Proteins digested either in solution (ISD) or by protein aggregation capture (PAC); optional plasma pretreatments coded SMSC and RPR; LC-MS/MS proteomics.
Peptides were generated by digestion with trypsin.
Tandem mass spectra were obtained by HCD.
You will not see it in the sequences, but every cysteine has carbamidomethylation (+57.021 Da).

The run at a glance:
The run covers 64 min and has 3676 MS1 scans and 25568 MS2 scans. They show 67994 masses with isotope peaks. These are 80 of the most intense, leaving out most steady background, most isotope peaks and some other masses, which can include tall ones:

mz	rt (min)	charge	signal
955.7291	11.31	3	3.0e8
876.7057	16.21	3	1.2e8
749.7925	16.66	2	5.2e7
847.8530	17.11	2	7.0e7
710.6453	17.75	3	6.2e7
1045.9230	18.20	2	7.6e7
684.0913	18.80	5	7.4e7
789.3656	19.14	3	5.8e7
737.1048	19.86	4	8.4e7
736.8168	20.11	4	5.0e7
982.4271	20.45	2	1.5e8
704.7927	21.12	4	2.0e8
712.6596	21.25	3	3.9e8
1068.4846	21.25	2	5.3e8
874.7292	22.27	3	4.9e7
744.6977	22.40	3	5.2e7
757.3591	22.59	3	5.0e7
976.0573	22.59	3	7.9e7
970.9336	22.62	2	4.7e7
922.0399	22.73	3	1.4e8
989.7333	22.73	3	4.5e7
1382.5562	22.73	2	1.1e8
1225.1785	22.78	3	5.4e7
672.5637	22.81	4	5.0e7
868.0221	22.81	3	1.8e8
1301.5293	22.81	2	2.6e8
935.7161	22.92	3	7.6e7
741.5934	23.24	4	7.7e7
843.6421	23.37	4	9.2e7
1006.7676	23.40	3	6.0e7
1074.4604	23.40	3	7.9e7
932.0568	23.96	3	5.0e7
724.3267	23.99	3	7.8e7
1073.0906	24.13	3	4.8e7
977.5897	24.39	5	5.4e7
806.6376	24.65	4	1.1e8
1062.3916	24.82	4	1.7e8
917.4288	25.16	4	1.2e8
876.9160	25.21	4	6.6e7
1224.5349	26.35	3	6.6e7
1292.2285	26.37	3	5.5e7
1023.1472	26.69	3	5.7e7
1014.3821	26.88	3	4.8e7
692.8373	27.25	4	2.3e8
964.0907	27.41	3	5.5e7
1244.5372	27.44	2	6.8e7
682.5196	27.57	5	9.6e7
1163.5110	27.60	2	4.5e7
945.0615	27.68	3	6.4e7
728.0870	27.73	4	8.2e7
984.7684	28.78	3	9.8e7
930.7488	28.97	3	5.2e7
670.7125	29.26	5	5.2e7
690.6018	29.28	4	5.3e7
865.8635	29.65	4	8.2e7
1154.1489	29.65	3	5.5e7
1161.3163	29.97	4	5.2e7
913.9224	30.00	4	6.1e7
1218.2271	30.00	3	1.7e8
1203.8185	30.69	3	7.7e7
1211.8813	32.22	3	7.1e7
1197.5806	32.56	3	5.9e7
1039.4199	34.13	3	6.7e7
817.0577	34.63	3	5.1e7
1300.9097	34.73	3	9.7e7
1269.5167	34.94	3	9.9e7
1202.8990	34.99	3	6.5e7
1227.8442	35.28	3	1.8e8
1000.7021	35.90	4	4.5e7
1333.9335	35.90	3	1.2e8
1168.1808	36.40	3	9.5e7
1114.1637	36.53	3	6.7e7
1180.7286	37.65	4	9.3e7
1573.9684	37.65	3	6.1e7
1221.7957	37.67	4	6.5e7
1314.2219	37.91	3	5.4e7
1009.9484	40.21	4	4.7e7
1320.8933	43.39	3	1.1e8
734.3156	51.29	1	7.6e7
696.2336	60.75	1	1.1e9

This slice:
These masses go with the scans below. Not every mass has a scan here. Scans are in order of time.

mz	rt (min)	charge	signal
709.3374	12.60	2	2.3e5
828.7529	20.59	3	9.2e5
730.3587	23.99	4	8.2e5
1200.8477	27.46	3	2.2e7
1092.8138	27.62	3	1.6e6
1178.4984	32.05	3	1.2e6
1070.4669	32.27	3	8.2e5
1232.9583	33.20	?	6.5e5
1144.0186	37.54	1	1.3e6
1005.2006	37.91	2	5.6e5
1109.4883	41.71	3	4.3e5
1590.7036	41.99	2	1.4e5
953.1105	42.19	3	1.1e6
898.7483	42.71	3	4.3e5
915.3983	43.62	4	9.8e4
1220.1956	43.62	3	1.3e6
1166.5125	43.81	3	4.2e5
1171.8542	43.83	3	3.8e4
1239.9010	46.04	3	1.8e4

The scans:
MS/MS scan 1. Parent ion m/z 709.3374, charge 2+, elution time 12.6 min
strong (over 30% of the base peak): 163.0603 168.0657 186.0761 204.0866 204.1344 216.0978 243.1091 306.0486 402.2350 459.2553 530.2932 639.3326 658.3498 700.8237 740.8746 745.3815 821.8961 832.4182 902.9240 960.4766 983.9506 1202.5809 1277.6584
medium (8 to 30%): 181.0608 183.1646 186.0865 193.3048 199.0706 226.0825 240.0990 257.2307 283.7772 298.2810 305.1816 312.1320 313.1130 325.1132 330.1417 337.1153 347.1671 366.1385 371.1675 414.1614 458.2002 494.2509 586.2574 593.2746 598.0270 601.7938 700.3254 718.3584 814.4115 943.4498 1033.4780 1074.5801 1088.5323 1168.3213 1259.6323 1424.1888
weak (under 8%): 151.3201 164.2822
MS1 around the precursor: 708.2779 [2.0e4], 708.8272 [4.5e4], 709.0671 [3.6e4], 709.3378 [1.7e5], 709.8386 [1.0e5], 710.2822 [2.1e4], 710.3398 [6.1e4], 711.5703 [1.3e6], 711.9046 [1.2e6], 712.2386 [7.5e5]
Candidates:
  SQNQQSSGAAGPTGK, probability 0.99
Fragment matches: b2-NH3 199.0706, y2 204.1344, b2 216.0978, internal QN 243.1091, y3 305.1816, b3-H2O 312.1320, b3-NH3 313.1130, b3 330.1417, internal QNQ 371.1675, y4 402.2350, b4 458.2002, y5 459.2553, y6 530.2932, b5 586.2574, y13-NH3++ 593.2746, y13++ 601.7938, y8 658.3498, p-H2O++ 700.3254, p-NH3++ 700.8237, y9 745.3815, y10-H2O 814.4115, y10 832.4182, y11-NH3 943.4498, y11 960.4766, y12 1088.5323, y13 1202.5809

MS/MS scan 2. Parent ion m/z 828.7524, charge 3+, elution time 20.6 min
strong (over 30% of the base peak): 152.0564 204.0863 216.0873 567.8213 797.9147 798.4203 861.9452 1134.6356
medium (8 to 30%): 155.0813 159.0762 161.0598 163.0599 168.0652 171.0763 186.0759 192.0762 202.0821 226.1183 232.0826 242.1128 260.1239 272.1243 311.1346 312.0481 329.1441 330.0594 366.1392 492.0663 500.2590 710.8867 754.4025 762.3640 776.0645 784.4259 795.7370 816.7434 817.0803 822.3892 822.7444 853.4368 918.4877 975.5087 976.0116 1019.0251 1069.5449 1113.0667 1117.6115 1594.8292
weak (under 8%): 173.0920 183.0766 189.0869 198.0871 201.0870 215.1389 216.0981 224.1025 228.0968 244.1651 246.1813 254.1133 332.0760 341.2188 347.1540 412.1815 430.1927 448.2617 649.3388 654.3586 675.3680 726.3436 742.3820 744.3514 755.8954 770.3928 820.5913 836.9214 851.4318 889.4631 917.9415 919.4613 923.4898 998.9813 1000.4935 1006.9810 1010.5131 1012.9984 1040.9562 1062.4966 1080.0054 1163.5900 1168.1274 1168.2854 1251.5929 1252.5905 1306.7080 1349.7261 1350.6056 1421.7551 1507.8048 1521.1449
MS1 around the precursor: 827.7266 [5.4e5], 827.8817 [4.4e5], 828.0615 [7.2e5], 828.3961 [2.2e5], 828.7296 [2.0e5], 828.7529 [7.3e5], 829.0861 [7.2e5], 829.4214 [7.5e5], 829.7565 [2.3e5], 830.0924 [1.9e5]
Candidates:
  SATSTSNIQSSASQPPRPQQGQVK, probability 0.99
Fragment matches: b2 159.0762, b3-H2O 242.1128, y2 246.1813, b3 260.1239, b4-H2O 329.1441, b4 347.1540, b5-H2O 430.1927, y10++ 567.8213, y12++ 675.3680, y13++ 710.8867, y21+++ 742.3820, b8-H2O 744.3514, y14++ 754.4025, b8 762.3640, y22+++ 776.0645, y7 784.4259, y15++ 797.9147, y15++ M+1 798.4203, p-H2O+++ 822.7444, y16-NH3++ 853.4368, y16++ 861.9452, y17++ 918.4877, y18++ 975.5087, y18++ M+1 976.0116, y19-NH3++ 1010.5131, y19++ 1019.0251, y20++ 1069.5449, y21++ 1113.0667, y10-NH3 1117.6115, y10 1134.6356, y22++ 1163.5900, y12 1349.7261, b14 1350.6056, y14 1507.8048, y15 1594.8292

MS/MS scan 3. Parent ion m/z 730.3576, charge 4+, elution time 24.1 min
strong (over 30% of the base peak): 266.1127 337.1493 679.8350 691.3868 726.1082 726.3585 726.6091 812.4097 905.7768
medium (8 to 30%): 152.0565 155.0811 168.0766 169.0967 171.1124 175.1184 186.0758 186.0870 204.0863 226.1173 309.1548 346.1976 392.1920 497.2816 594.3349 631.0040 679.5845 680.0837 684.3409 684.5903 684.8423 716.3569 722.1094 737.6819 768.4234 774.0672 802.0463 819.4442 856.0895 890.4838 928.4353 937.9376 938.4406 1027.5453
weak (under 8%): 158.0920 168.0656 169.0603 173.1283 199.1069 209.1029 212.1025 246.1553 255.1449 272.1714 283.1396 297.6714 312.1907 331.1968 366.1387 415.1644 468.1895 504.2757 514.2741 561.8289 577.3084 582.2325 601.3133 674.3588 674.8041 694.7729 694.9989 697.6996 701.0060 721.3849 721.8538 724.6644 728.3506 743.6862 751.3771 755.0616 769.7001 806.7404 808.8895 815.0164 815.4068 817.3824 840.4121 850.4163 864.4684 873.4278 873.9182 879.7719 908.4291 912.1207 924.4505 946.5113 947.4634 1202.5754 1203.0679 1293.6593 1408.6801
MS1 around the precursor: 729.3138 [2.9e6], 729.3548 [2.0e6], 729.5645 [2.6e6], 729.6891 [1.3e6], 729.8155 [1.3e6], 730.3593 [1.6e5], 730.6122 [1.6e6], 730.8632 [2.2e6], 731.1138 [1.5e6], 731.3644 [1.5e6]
Candidates:
  [-17.0265]-QGPAM[+15.9949]DGTAAEPRPGAGSLQHAQPPPQPR, probability 0.90
  [-17.0265]-QGPAMDGTAAEPRP[+15.9949]GAGSLQHAQPPPQPR, probability 0.05
Same sequence; the site is what is uncertain.
Fragment matches, taking the likeliest candidate: y1-NH3 158.0920, b2 169.0603, y1 175.1184, internal GAG 186.0870, internal GPA 226.1173, y2-NH3 255.1449, b3 266.1127, y2 272.1714, internal PGAG 283.1396, y5++ 297.6714, a4 309.1548, b4 337.1493, y6++ 346.1976, y4 497.2816, y9++ 514.2741, y5-NH3 577.3084, y5 594.3349, y18+++ 631.0040, y6-NH3 674.3588, y6 691.3868, y20+++ 697.6996, y21+++ 721.3849, y22+++ 755.0616, y23+++ 774.0672, y24+++ 812.4097, y7 819.4442, y8 890.4838, y9 1027.5453

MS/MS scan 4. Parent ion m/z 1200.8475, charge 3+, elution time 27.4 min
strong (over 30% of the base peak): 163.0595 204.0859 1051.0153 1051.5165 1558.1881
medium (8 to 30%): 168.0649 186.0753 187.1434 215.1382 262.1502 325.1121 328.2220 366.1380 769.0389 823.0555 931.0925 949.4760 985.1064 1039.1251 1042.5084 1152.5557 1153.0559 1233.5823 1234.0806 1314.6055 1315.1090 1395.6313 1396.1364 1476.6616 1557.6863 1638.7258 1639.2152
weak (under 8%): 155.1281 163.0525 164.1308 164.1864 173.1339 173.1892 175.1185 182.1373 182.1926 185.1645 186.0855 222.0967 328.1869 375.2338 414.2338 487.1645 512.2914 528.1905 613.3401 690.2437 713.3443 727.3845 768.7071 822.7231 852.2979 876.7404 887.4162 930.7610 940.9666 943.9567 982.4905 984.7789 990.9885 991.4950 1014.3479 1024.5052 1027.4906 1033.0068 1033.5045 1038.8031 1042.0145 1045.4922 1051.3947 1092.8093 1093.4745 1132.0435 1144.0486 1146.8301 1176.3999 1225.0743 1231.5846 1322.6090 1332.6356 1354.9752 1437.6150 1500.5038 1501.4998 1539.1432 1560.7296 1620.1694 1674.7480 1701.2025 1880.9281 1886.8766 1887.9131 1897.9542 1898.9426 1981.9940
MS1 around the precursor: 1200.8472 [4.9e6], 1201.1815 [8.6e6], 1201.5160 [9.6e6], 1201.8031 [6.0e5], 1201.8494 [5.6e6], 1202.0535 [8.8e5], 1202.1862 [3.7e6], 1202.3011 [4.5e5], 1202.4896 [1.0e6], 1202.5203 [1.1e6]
Candidates:
  TILVDNNTWNNTHISR plus an N-glycan of composition HexNAc2Hex8 (+1702.581 Da), site not determined, probability 0.90
Fragment matches: oxonium HexNAc-2H2O 168.0649, y1 175.1185, oxonium HexNAc-H2O 186.0753, a2 187.1434, oxonium HexNAc 204.0859, b2 215.1382, y2 262.1502, internal LVD 328.1869, b3 328.2220, oxonium HexHexNAc 366.1380, y3 375.2338, y4 512.2914, oxonium Hex2HexNAc 528.1905, y5 613.3401, y6 727.3845, Y2+++ 768.7071, Y3+++ 822.7231, Y4+++ 876.7404, Y5+++ 930.7610, Y5+++ M+1 931.0925, Y0++ 949.4760, Y1++ 1051.0153, Y1++ M+1 1051.5165, Y2++ 1152.5557, Y2++ M+1 1153.0559, Y3++ 1233.5823, Y3++ M+1 1234.0806, Y4++ 1314.6055, Y4++ M+1 1315.1090, Y5++ 1395.6313, Y5++ M+1 1396.1364, Y0 1897.9542, Y0 M+1 1898.9426

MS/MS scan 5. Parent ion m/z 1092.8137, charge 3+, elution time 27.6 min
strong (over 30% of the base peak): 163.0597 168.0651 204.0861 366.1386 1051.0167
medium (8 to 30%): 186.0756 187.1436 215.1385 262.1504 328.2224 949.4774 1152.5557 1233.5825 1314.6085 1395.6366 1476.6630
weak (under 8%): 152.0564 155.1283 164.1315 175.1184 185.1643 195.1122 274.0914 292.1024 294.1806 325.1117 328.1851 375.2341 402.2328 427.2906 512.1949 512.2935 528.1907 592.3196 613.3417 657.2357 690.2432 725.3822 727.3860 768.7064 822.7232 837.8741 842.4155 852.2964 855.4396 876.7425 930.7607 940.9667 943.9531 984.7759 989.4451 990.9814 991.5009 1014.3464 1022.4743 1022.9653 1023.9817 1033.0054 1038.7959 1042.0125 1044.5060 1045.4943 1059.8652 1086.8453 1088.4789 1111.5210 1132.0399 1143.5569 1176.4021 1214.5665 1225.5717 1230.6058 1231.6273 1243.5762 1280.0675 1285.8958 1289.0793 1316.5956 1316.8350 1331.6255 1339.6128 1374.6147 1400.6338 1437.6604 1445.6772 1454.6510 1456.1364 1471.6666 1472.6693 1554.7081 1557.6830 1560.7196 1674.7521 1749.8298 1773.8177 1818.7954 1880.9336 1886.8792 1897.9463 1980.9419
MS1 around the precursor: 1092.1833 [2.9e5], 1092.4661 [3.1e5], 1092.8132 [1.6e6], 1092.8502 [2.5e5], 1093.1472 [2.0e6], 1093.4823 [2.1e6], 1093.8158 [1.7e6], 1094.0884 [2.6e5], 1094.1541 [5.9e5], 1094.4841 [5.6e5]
Candidates:
  TILVDNNTWNNTHISR, glycosylated (about 1378 Da of glycan, composition uncertain), probability 0.90
Fragment matches: oxonium HexNAc-2H2O 168.0651, y1 175.1184, oxonium HexNAc-H2O 186.0756, a2 187.1436, oxonium HexNAc 204.0861, b2 215.1385, y2 262.1504, internal LVD 328.1851, b3 328.2224, oxonium HexHexNAc 366.1386, y3 375.2341, b4 427.2906, y4 512.2935, oxonium Hex2HexNAc 528.1907, y5 613.3417, y6 727.3860, Y2+++ 768.7064, Y3+++ 822.7232, y14++ 842.4155, Y4+++ 876.7425, Y5+++ 930.7607, Y0++ 949.4774, Y1++ 1051.0167, y9-NH3 1111.5210, Y2++ 1152.5557, y10-NH3 1225.5717, Y3++ 1233.5825, Y4++ 1314.6085, y11-NH3 1339.6128, Y5++ 1395.6366, y12 1471.6666, y12 M+1 1472.6693, Y0 1897.9463

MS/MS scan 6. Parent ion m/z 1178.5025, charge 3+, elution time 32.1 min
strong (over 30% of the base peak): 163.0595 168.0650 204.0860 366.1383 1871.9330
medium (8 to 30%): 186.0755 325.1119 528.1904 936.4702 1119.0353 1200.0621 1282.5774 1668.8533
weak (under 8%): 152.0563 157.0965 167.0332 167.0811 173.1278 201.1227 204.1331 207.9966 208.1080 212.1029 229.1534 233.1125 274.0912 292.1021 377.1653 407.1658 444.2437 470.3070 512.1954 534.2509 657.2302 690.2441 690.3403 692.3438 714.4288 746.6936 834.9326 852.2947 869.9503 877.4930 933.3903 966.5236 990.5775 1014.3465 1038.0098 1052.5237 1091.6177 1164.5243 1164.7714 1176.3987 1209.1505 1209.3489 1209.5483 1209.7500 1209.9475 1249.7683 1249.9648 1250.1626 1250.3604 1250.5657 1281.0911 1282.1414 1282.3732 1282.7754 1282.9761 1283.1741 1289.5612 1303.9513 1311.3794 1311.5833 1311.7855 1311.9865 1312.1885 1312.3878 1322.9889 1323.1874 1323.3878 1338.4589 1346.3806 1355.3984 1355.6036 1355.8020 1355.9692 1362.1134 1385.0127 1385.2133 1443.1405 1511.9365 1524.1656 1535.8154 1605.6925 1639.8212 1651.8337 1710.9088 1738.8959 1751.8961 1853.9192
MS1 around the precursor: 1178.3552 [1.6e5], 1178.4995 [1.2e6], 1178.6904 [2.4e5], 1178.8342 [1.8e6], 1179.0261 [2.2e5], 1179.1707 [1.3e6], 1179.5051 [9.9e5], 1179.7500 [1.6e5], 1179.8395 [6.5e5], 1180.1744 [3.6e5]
Candidates:
  TVIRPFYLTNSSGVD, glycosylated (about 1865 Da of glycan, composition uncertain), probability 0.90
Fragment matches: internal GV 157.0965, oxonium HexNAc-2H2O 168.0650, a2 173.1278, oxonium HexNAc-H2O 186.0755, b2 201.1227, oxonium HexNAc 204.0860, y2 233.1125, oxonium HexHexNAc 366.1383, y4 377.1653, b4 470.3070, oxonium Hex2HexNAc 528.1904, Y2+++ 692.3438, b6 714.4288, Y0++ 834.9326, b7 877.4930, Y1++ 936.4702, b8 990.5775, Y2++ 1038.0098, b9 1091.6177, Y3++ 1119.0353, Y4++ 1200.0621, Y5++ 1281.0911, b14 1535.8154, Y0 1668.8533, Y1 1871.9330

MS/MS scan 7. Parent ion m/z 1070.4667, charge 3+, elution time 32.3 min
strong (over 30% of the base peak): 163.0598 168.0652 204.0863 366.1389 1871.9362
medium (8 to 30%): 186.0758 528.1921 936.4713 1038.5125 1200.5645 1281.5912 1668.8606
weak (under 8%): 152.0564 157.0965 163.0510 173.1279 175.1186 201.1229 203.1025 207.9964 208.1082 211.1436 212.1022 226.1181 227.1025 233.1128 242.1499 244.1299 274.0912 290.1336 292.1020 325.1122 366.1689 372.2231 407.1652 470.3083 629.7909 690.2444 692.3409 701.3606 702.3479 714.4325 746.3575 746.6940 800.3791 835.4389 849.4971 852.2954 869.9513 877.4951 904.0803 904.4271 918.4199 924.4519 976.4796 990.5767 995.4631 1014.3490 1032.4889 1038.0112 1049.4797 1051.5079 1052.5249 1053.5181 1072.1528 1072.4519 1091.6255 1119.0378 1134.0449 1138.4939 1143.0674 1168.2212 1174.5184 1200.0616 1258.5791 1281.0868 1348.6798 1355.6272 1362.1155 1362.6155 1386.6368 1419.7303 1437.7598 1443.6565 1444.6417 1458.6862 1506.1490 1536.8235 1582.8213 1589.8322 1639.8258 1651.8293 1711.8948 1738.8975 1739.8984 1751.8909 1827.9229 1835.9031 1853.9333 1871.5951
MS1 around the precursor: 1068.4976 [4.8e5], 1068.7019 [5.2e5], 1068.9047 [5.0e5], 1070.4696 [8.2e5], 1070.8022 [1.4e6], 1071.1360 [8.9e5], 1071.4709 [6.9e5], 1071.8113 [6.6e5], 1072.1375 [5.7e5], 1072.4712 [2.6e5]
Candidates:
  TVIRPFYLTNSSGVD with an N-glycan of about 1541 Da, composition not settled, probability 0.90
Fragment matches: internal GV 157.0965, oxonium HexNAc-2H2O 168.0652, a2 173.1279, oxonium HexNAc-H2O 186.0758, b2 201.1229, oxonium HexNAc 204.0863, internal SGV-H2O 226.1181, y2 233.1128, internal SGV 244.1299, y3 290.1336, oxonium HexHexNAc 366.1389, b4 470.3083, oxonium Hex2HexNAc 528.1921, Y2+++ 692.3409, b6 714.4325, Y3+++ 746.3575, Y3+++ M+1 746.6940, Y4+++ 800.3791, a7 849.4971, b7 877.4951, Y1++ 936.4713, b8 990.5767, Y2++ 1038.0112, Y2++ M+1 1038.5125, b9 1091.6255, Y3++ 1119.0378, Y4++ 1200.0616, Y4++ M+1 1200.5645, Y5++ 1281.0868, Y5++ M+1 1281.5912, b13-NH3 1419.7303, Y0 1668.8606, Y1 1871.9362

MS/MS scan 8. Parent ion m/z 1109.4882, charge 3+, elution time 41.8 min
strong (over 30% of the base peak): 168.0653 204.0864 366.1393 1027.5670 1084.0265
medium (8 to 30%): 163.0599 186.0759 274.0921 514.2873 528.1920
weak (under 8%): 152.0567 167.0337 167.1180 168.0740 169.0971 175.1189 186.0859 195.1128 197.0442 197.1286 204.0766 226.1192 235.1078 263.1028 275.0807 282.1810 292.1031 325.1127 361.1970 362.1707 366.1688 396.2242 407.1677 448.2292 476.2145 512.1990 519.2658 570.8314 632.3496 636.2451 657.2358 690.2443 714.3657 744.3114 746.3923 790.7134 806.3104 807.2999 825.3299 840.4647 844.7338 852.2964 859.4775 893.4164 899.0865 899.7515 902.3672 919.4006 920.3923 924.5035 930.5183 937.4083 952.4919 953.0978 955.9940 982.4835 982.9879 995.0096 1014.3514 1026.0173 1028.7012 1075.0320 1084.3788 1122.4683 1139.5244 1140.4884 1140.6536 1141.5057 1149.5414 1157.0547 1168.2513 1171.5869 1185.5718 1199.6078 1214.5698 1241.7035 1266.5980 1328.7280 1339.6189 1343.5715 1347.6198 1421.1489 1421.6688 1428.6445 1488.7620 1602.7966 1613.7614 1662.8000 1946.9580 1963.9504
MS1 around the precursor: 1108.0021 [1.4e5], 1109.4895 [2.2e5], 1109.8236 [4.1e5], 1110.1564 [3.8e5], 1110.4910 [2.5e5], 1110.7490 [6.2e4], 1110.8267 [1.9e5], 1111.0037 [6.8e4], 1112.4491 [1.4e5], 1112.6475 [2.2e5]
Candidates:
  DFVNCSTLPALNLASWR, glycosylated (about 1362 Da of glycan, composition uncertain), probability 0.90
Fragment matches: oxonium HexNAc-2H2O 168.0653, internal PA 169.0971, y1 175.1189, oxonium HexNAc-H2O 186.0759, oxonium HexNAc 204.0864, a2 235.1078, b2 263.1028, internal NC 275.0807, internal LPA 282.1810, y2 361.1970, b3 362.1707, oxonium HexHexNAc 366.1393, internal PALN 396.2242, y3 448.2292, b4 476.2145, oxonium HexHexNAcFuc 512.1990, y9++ 514.2873, y4 519.2658, oxonium Hex2HexNAc 528.1920, y10++ 570.8314, y5 632.3496, b5 636.2451, y6 746.3923, Y2+++ 790.7134, b7-H2O 806.3104, b7-NH3 807.2999, Y3+++ 844.7338, y7 859.4775, b8-H2O 919.4006, b8-NH3 920.3923, y8 930.5183, b8 937.4083, Y0++ 982.4835, Y0++ M+1 982.9879, y9 1027.5670, Y1++ 1084.0265, y10 1140.6536, Y1+Fuc++ 1157.0547, Y2++ 1185.5718, y11 1241.7035, Y3++ 1266.5980, y12 1328.7280, Y4++ 1347.6198, Y5++ 1428.6445, y13 1488.7620, y14 1602.7966, Y0 1963.9504

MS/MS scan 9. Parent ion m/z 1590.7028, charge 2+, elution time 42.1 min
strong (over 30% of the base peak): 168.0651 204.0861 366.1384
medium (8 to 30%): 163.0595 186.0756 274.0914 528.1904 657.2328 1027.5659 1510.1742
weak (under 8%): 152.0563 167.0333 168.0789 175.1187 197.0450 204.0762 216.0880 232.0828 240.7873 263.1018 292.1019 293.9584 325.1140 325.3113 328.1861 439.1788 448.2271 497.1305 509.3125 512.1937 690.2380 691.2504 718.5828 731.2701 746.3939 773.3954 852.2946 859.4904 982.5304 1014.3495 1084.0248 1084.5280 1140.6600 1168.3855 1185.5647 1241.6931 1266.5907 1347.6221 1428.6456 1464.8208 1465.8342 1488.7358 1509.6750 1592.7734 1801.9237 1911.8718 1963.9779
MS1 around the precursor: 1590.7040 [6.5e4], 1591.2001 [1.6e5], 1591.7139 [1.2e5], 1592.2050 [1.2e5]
Candidates:
  DFVNCSTLPALNLASWR plus an N-glycan near 1216 Da; its composition is open, probability 0.90
Fragment matches: oxonium HexNAc-2H2O 168.0651, y1 175.1187, oxonium HexNAc-H2O 186.0756, oxonium HexNAc 204.0861, b2 263.1018, oxonium HexHexNAc 366.1384, y3 448.2271, oxonium Hex2HexNAc 528.1904, y6 746.3939, y7 859.4904, y9 1027.5659, Y1++ 1084.0248, Y1++ M+1 1084.5280, y10 1140.6600, Y2++ 1185.5647, y11 1241.6931, Y3++ 1266.5907, Y4++ 1347.6221, Y5++ 1428.6456, y13 1488.7358, Y0 1963.9779

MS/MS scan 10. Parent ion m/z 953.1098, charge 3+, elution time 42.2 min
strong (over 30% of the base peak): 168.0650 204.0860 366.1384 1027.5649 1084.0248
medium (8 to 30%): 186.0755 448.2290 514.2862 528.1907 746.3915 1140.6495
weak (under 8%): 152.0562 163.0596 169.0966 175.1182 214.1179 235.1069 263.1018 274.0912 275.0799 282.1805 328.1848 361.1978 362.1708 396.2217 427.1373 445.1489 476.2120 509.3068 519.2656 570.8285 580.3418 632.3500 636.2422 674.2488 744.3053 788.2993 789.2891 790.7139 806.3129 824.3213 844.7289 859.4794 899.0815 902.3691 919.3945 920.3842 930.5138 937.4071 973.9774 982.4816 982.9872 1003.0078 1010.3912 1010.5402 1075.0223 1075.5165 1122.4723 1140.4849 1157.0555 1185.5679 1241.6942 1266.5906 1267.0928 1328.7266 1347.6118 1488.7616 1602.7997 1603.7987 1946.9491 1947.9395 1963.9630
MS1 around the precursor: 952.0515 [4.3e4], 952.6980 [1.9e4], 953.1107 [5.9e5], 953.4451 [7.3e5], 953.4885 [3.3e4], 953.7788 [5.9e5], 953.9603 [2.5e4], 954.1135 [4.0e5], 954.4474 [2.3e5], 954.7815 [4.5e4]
Candidates:
  DFVNCSTLPALNLASWR carrying about 892 Da of N-glycan of unsettled composition, taking the precursor as the M+1 isotope peak, probability 0.90
Fragment matches: oxonium HexNAc-2H2O 168.0650, internal PA 169.0966, y1 175.1182, oxonium HexNAc-H2O 186.0755, oxonium HexNAc 204.0860, internal VN 214.1179, a2 235.1069, b2 263.1018, internal NC 275.0799, internal LPA 282.1805, y2 361.1978, b3 362.1708, oxonium HexHexNAc 366.1384, internal PALN 396.2217, y3 448.2290, b4 476.2120, internal PALNL 509.3068, y9++ 514.2862, y4 519.2656, oxonium Hex2HexNAc 528.1907, y10++ 570.8285, internal PALNLA 580.3418, y5 632.3500, b5 636.2422, y6 746.3915, Y2+++ 790.7139, b7-H2O 806.3129, b7 824.3213, Y3+++ 844.7289, y7 859.4794, b8-H2O 919.3945, b8-NH3 920.3842, y8 930.5138, b8 937.4071, Y0++ 982.4816, Y0++ M+1 982.9872, y9-NH3 1010.5402, y9 1027.5649, Y1++ 1084.0248, y10 1140.6495, Y2++ 1185.5679, y11 1241.6942, Y3++ 1266.5906, Y3++ M+1 1267.0928, y12 1328.7266, Y4++ 1347.6118, y13 1488.7616, y14 1602.7997, y14 M+1 1603.7987, Y0 1963.9630

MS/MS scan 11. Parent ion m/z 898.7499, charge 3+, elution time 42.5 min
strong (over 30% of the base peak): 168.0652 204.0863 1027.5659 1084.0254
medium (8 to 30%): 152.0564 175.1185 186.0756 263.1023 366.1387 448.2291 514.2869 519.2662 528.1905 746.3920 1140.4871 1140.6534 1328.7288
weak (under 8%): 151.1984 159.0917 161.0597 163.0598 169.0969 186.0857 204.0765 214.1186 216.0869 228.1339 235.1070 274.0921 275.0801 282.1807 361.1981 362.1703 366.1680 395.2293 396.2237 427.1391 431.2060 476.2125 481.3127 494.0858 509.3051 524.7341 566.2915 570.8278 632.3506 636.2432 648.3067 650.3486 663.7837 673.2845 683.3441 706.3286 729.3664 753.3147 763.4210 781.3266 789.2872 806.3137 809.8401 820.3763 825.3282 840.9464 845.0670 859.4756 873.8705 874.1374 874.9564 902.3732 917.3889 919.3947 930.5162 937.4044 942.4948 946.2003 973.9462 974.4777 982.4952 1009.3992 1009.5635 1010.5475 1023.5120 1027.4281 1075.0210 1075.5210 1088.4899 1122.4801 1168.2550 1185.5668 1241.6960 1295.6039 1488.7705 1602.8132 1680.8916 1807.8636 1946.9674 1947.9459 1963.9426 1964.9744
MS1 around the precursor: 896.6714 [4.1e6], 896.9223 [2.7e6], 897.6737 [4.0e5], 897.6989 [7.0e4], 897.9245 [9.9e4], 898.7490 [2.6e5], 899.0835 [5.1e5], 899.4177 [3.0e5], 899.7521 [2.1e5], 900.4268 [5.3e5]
Candidates:
  DFVN[+730.2644]CSTLPALNLASWR, probability 0.90
Fragment matches: imm. W 159.0917, oxonium HexNAc-2H2O 168.0652, internal PA 169.0969, y1 175.1185, oxonium HexNAc-H2O 186.0756, oxonium HexNAc 204.0863, internal VN 214.1186, internal LN 228.1339, a2 235.1070, b2 263.1023, internal NC 275.0801, internal LPA 282.1807, y2 361.1981, b3 362.1703, oxonium HexHexNAc 366.1387, internal PALN 396.2237, y3-NH3 431.2060, y3 448.2291, b4 476.2125, internal PALNL 509.3051, y9++ 514.2869, y4 519.2662, oxonium Hex2HexNAc 528.1905, y10++ 570.8278, y5 632.3506, b5 636.2432, y6-NH3 729.3664, y6 746.3920, b7-H2O 806.3137, y7 859.4756, b8-H2O 919.3947, y8 930.5162, b8 937.4044, Y0++ 982.4952, y9-H2O 1009.5635, y9-NH3 1010.5475, y9 1027.5659, Y1++ 1084.0254, y10 1140.6534, Y2++ 1185.5668, y11 1241.6960, y12 1328.7288, y13 1488.7705, y14 1602.8132

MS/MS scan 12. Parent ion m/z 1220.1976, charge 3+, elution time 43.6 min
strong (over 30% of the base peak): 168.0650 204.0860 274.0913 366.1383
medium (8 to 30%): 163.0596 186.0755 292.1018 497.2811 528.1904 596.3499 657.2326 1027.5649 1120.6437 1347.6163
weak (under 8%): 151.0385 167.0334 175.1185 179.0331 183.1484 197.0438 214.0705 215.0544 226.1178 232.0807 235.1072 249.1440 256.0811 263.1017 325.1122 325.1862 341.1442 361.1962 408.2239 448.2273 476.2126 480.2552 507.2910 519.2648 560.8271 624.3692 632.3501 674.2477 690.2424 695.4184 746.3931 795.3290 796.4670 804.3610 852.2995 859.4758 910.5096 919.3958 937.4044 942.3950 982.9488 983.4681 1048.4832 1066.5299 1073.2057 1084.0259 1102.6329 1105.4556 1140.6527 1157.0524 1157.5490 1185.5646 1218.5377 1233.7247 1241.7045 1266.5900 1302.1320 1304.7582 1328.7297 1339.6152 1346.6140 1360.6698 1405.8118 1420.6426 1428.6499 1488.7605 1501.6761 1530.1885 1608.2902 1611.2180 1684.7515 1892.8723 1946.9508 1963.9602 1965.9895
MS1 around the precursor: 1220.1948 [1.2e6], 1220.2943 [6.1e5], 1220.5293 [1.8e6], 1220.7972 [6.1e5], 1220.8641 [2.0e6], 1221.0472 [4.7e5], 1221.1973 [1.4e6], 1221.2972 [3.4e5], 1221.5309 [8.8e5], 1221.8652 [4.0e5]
Candidates:
  DFVN[+1694.6027]CSTLPALNLASWR, probability 0.90
Fragment matches: oxonium HexNAc-2H2O 168.0650, y1 175.1185, oxonium HexNAc-H2O 186.0755, oxonium HexNAc 204.0860, a2 235.1072, b2 263.1017, oxonium NeuAc-H2O 274.0913, oxonium NeuAc 292.1018, y2 361.1962, oxonium HexHexNAc 366.1383, y3 448.2273, b4 476.2126, y4 519.2648, oxonium Hex2HexNAc 528.1904, y5 632.3501, oxonium HexHexNAcNeuAc 657.2326, y6 746.3931, y7 859.4758, b8-H2O 919.3958, b8 937.4044, y9 1027.5649, Y1++ 1084.0259, y10 1140.6527, Y1+Fuc++ 1157.0524, Y1+Fuc++ M+1 1157.5490, Y2++ 1185.5646, y11 1241.7045, Y3++ 1266.5900, y12 1328.7297, Y4++ 1347.6163, Y5++ 1428.6499, y13 1488.7605, Y0 1963.9602

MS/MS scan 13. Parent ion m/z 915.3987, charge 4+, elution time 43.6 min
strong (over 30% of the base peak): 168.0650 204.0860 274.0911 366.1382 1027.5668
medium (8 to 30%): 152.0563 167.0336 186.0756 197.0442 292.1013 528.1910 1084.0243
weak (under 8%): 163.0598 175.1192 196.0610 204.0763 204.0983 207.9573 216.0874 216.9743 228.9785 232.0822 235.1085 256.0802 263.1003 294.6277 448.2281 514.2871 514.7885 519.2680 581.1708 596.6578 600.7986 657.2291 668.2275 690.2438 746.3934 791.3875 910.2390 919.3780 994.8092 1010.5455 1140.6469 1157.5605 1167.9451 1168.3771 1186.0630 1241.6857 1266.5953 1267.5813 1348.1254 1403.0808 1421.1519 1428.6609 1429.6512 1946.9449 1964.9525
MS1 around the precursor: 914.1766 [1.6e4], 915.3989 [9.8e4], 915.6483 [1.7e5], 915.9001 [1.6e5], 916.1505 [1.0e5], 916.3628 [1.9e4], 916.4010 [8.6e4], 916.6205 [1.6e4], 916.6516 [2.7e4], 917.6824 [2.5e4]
Candidates:
  DFVNCSTLPALNLASWR with an N-glycan of about 1695 Da, composition not settled, probability 0.90
Fragment matches: oxonium HexNAc-2H2O 168.0650, y1 175.1192, oxonium HexNAc-H2O 186.0756, oxonium HexNAc 204.0860, a2 235.1085, b2 263.1003, oxonium NeuAc-H2O 274.0911, oxonium NeuAc 292.1013, oxonium HexHexNAc 366.1382, y3 448.2281, y9++ 514.2871, y9++ M+1 514.7885, y4 519.2680, oxonium Hex2HexNAc 528.1910, oxonium HexHexNAcNeuAc 657.2291, y6 746.3934, y9-NH3 1010.5455, y9 1027.5668, Y1++ 1084.0243, y10 1140.6469, y11 1241.6857, Y3++ 1266.5953, b13-NH3 1428.6609

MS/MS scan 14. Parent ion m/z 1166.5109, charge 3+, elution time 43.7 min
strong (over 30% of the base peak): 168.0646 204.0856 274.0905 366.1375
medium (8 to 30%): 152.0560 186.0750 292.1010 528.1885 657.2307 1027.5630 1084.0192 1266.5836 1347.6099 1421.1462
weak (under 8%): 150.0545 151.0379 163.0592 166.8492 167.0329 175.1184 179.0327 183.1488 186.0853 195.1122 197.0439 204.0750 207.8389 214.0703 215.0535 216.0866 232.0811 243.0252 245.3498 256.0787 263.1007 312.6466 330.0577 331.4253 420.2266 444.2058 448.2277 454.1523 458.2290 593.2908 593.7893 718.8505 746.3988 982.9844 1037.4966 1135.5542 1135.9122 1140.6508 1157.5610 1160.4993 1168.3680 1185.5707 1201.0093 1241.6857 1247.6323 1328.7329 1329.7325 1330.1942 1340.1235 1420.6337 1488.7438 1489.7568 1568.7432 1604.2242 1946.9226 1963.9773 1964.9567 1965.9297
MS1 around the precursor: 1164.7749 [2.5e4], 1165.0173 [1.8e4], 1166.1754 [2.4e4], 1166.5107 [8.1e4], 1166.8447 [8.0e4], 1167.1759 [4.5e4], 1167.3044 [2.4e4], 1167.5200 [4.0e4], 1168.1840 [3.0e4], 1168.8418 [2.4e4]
Candidates:
  DFVNCSTLPALNLASWR carrying about 1534 Da of N-glycan of unsettled composition, probability 0.90
Fragment matches: oxonium HexNAc-2H2O 168.0646, y1 175.1184, oxonium HexNAc-H2O 186.0750, oxonium HexNAc 204.0856, b2 263.1007, oxonium HexHexNAc 366.1375, y3 448.2277, oxonium Hex2HexNAc 528.1885, y6 746.3988, y9 1027.5630, Y1++ 1084.0192, y10 1140.6508, Y2++ 1185.5707, y11 1241.6857, Y3++ 1266.5836, y12 1328.7329, y12 M+1 1329.7325, Y4++ 1347.6099, y13 1488.7438, y13 M+1 1489.7568, Y0 1963.9773

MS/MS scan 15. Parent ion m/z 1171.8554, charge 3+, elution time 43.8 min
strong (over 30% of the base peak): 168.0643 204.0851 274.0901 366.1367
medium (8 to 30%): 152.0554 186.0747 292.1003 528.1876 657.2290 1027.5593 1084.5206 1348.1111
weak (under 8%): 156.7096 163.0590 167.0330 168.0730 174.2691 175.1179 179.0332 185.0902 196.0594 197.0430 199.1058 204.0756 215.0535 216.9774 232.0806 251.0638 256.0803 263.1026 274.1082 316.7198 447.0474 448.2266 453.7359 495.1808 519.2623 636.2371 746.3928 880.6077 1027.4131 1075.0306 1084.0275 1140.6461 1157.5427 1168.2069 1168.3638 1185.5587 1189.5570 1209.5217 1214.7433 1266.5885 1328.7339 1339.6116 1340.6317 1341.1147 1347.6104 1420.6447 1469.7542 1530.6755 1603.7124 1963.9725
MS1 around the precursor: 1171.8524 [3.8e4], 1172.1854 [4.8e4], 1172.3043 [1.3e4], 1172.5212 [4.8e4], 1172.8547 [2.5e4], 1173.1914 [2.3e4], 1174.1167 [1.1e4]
Candidates:
  DFVNCSTLPALNLASWR carrying about 1550 Da of N-glycan of unsettled composition, probability 0.90
Fragment matches: oxonium HexNAc-2H2O 168.0643, y1 175.1179, oxonium HexNAc-H2O 186.0747, oxonium HexNAc 204.0851, b2 263.1026, oxonium HexHexNAc 366.1367, y3 448.2266, y4 519.2623, oxonium Hex2HexNAc 528.1876, b5 636.2371, y6 746.3928, y9 1027.5593, Y1++ 1084.0275, Y1++ M+1 1084.5206, y10 1140.6461, Y2++ 1185.5587, Y3++ 1266.5885, y12 1328.7339, Y4++ 1347.6104, Y4++ M+1 1348.1111, Y0 1963.9725

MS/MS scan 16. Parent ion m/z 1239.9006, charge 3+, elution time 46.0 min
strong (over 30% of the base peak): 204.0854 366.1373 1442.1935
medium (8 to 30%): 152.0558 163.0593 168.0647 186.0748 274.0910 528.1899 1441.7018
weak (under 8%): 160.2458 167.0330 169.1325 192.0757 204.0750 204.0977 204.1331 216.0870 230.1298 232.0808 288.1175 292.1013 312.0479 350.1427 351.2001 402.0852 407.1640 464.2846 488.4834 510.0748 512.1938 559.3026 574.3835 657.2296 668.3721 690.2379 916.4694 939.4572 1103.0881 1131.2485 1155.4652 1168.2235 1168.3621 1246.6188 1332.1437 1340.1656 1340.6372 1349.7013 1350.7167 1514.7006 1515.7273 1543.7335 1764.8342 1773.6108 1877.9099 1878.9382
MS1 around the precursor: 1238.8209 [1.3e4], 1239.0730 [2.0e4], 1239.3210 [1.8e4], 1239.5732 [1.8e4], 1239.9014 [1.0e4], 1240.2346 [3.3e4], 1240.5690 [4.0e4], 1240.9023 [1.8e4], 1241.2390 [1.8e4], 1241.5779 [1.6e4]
Candidates: unassigned

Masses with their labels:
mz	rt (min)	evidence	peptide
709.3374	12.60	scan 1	SQNQQSSGAAGPTGK
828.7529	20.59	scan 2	SATSTSNIQSSASQPPRPQQGQVK
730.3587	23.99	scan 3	[-17.0265]-QGPAM[+15.9949]DGTAAEPRPGAGSLQHAQPPPQPR (site uncertain)
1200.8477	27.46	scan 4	TILVDNNTWNNTHISR with an N-glycan of composition HexNAc2Hex8 (+1702.581 Da) (unlocalised)
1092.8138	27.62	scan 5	TILVDNNTWNNTHISR plus an N-glycan near 1378 Da; its composition is open
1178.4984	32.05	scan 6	TVIRPFYLTNSSGVD, glycosylated (about 1865 Da of glycan, composition uncertain)
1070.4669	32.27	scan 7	TVIRPFYLTNSSGVD, glycosylated (about 1541 Da of glycan, composition uncertain)
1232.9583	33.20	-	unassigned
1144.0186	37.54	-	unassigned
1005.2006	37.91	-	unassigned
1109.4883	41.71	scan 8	DFVNCSTLPALNLASWR carrying about 1362 Da of N-glycan of unsettled composition
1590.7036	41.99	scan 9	DFVNCSTLPALNLASWR with an N-glycan of about 1216 Da, composition not settled
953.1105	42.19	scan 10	DFVNCSTLPALNLASWR with an N-glycan of about 892 Da, composition not settled, taking the precursor as the M+1 isotope peak
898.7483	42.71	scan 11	DFVN[+730.2644]CSTLPALNLASWR
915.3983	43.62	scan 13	DFVNCSTLPALNLASWR plus an N-glycan near 1695 Da; its composition is open
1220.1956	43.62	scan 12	DFVN[+1694.6027]CSTLPALNLASWR
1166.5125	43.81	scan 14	DFVNCSTLPALNLASWR with an N-glycan of about 1534 Da, composition not settled
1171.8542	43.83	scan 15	DFVNCSTLPALNLASWR, glycosylated (about 1550 Da of glycan, composition uncertain)
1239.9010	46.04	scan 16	unassigned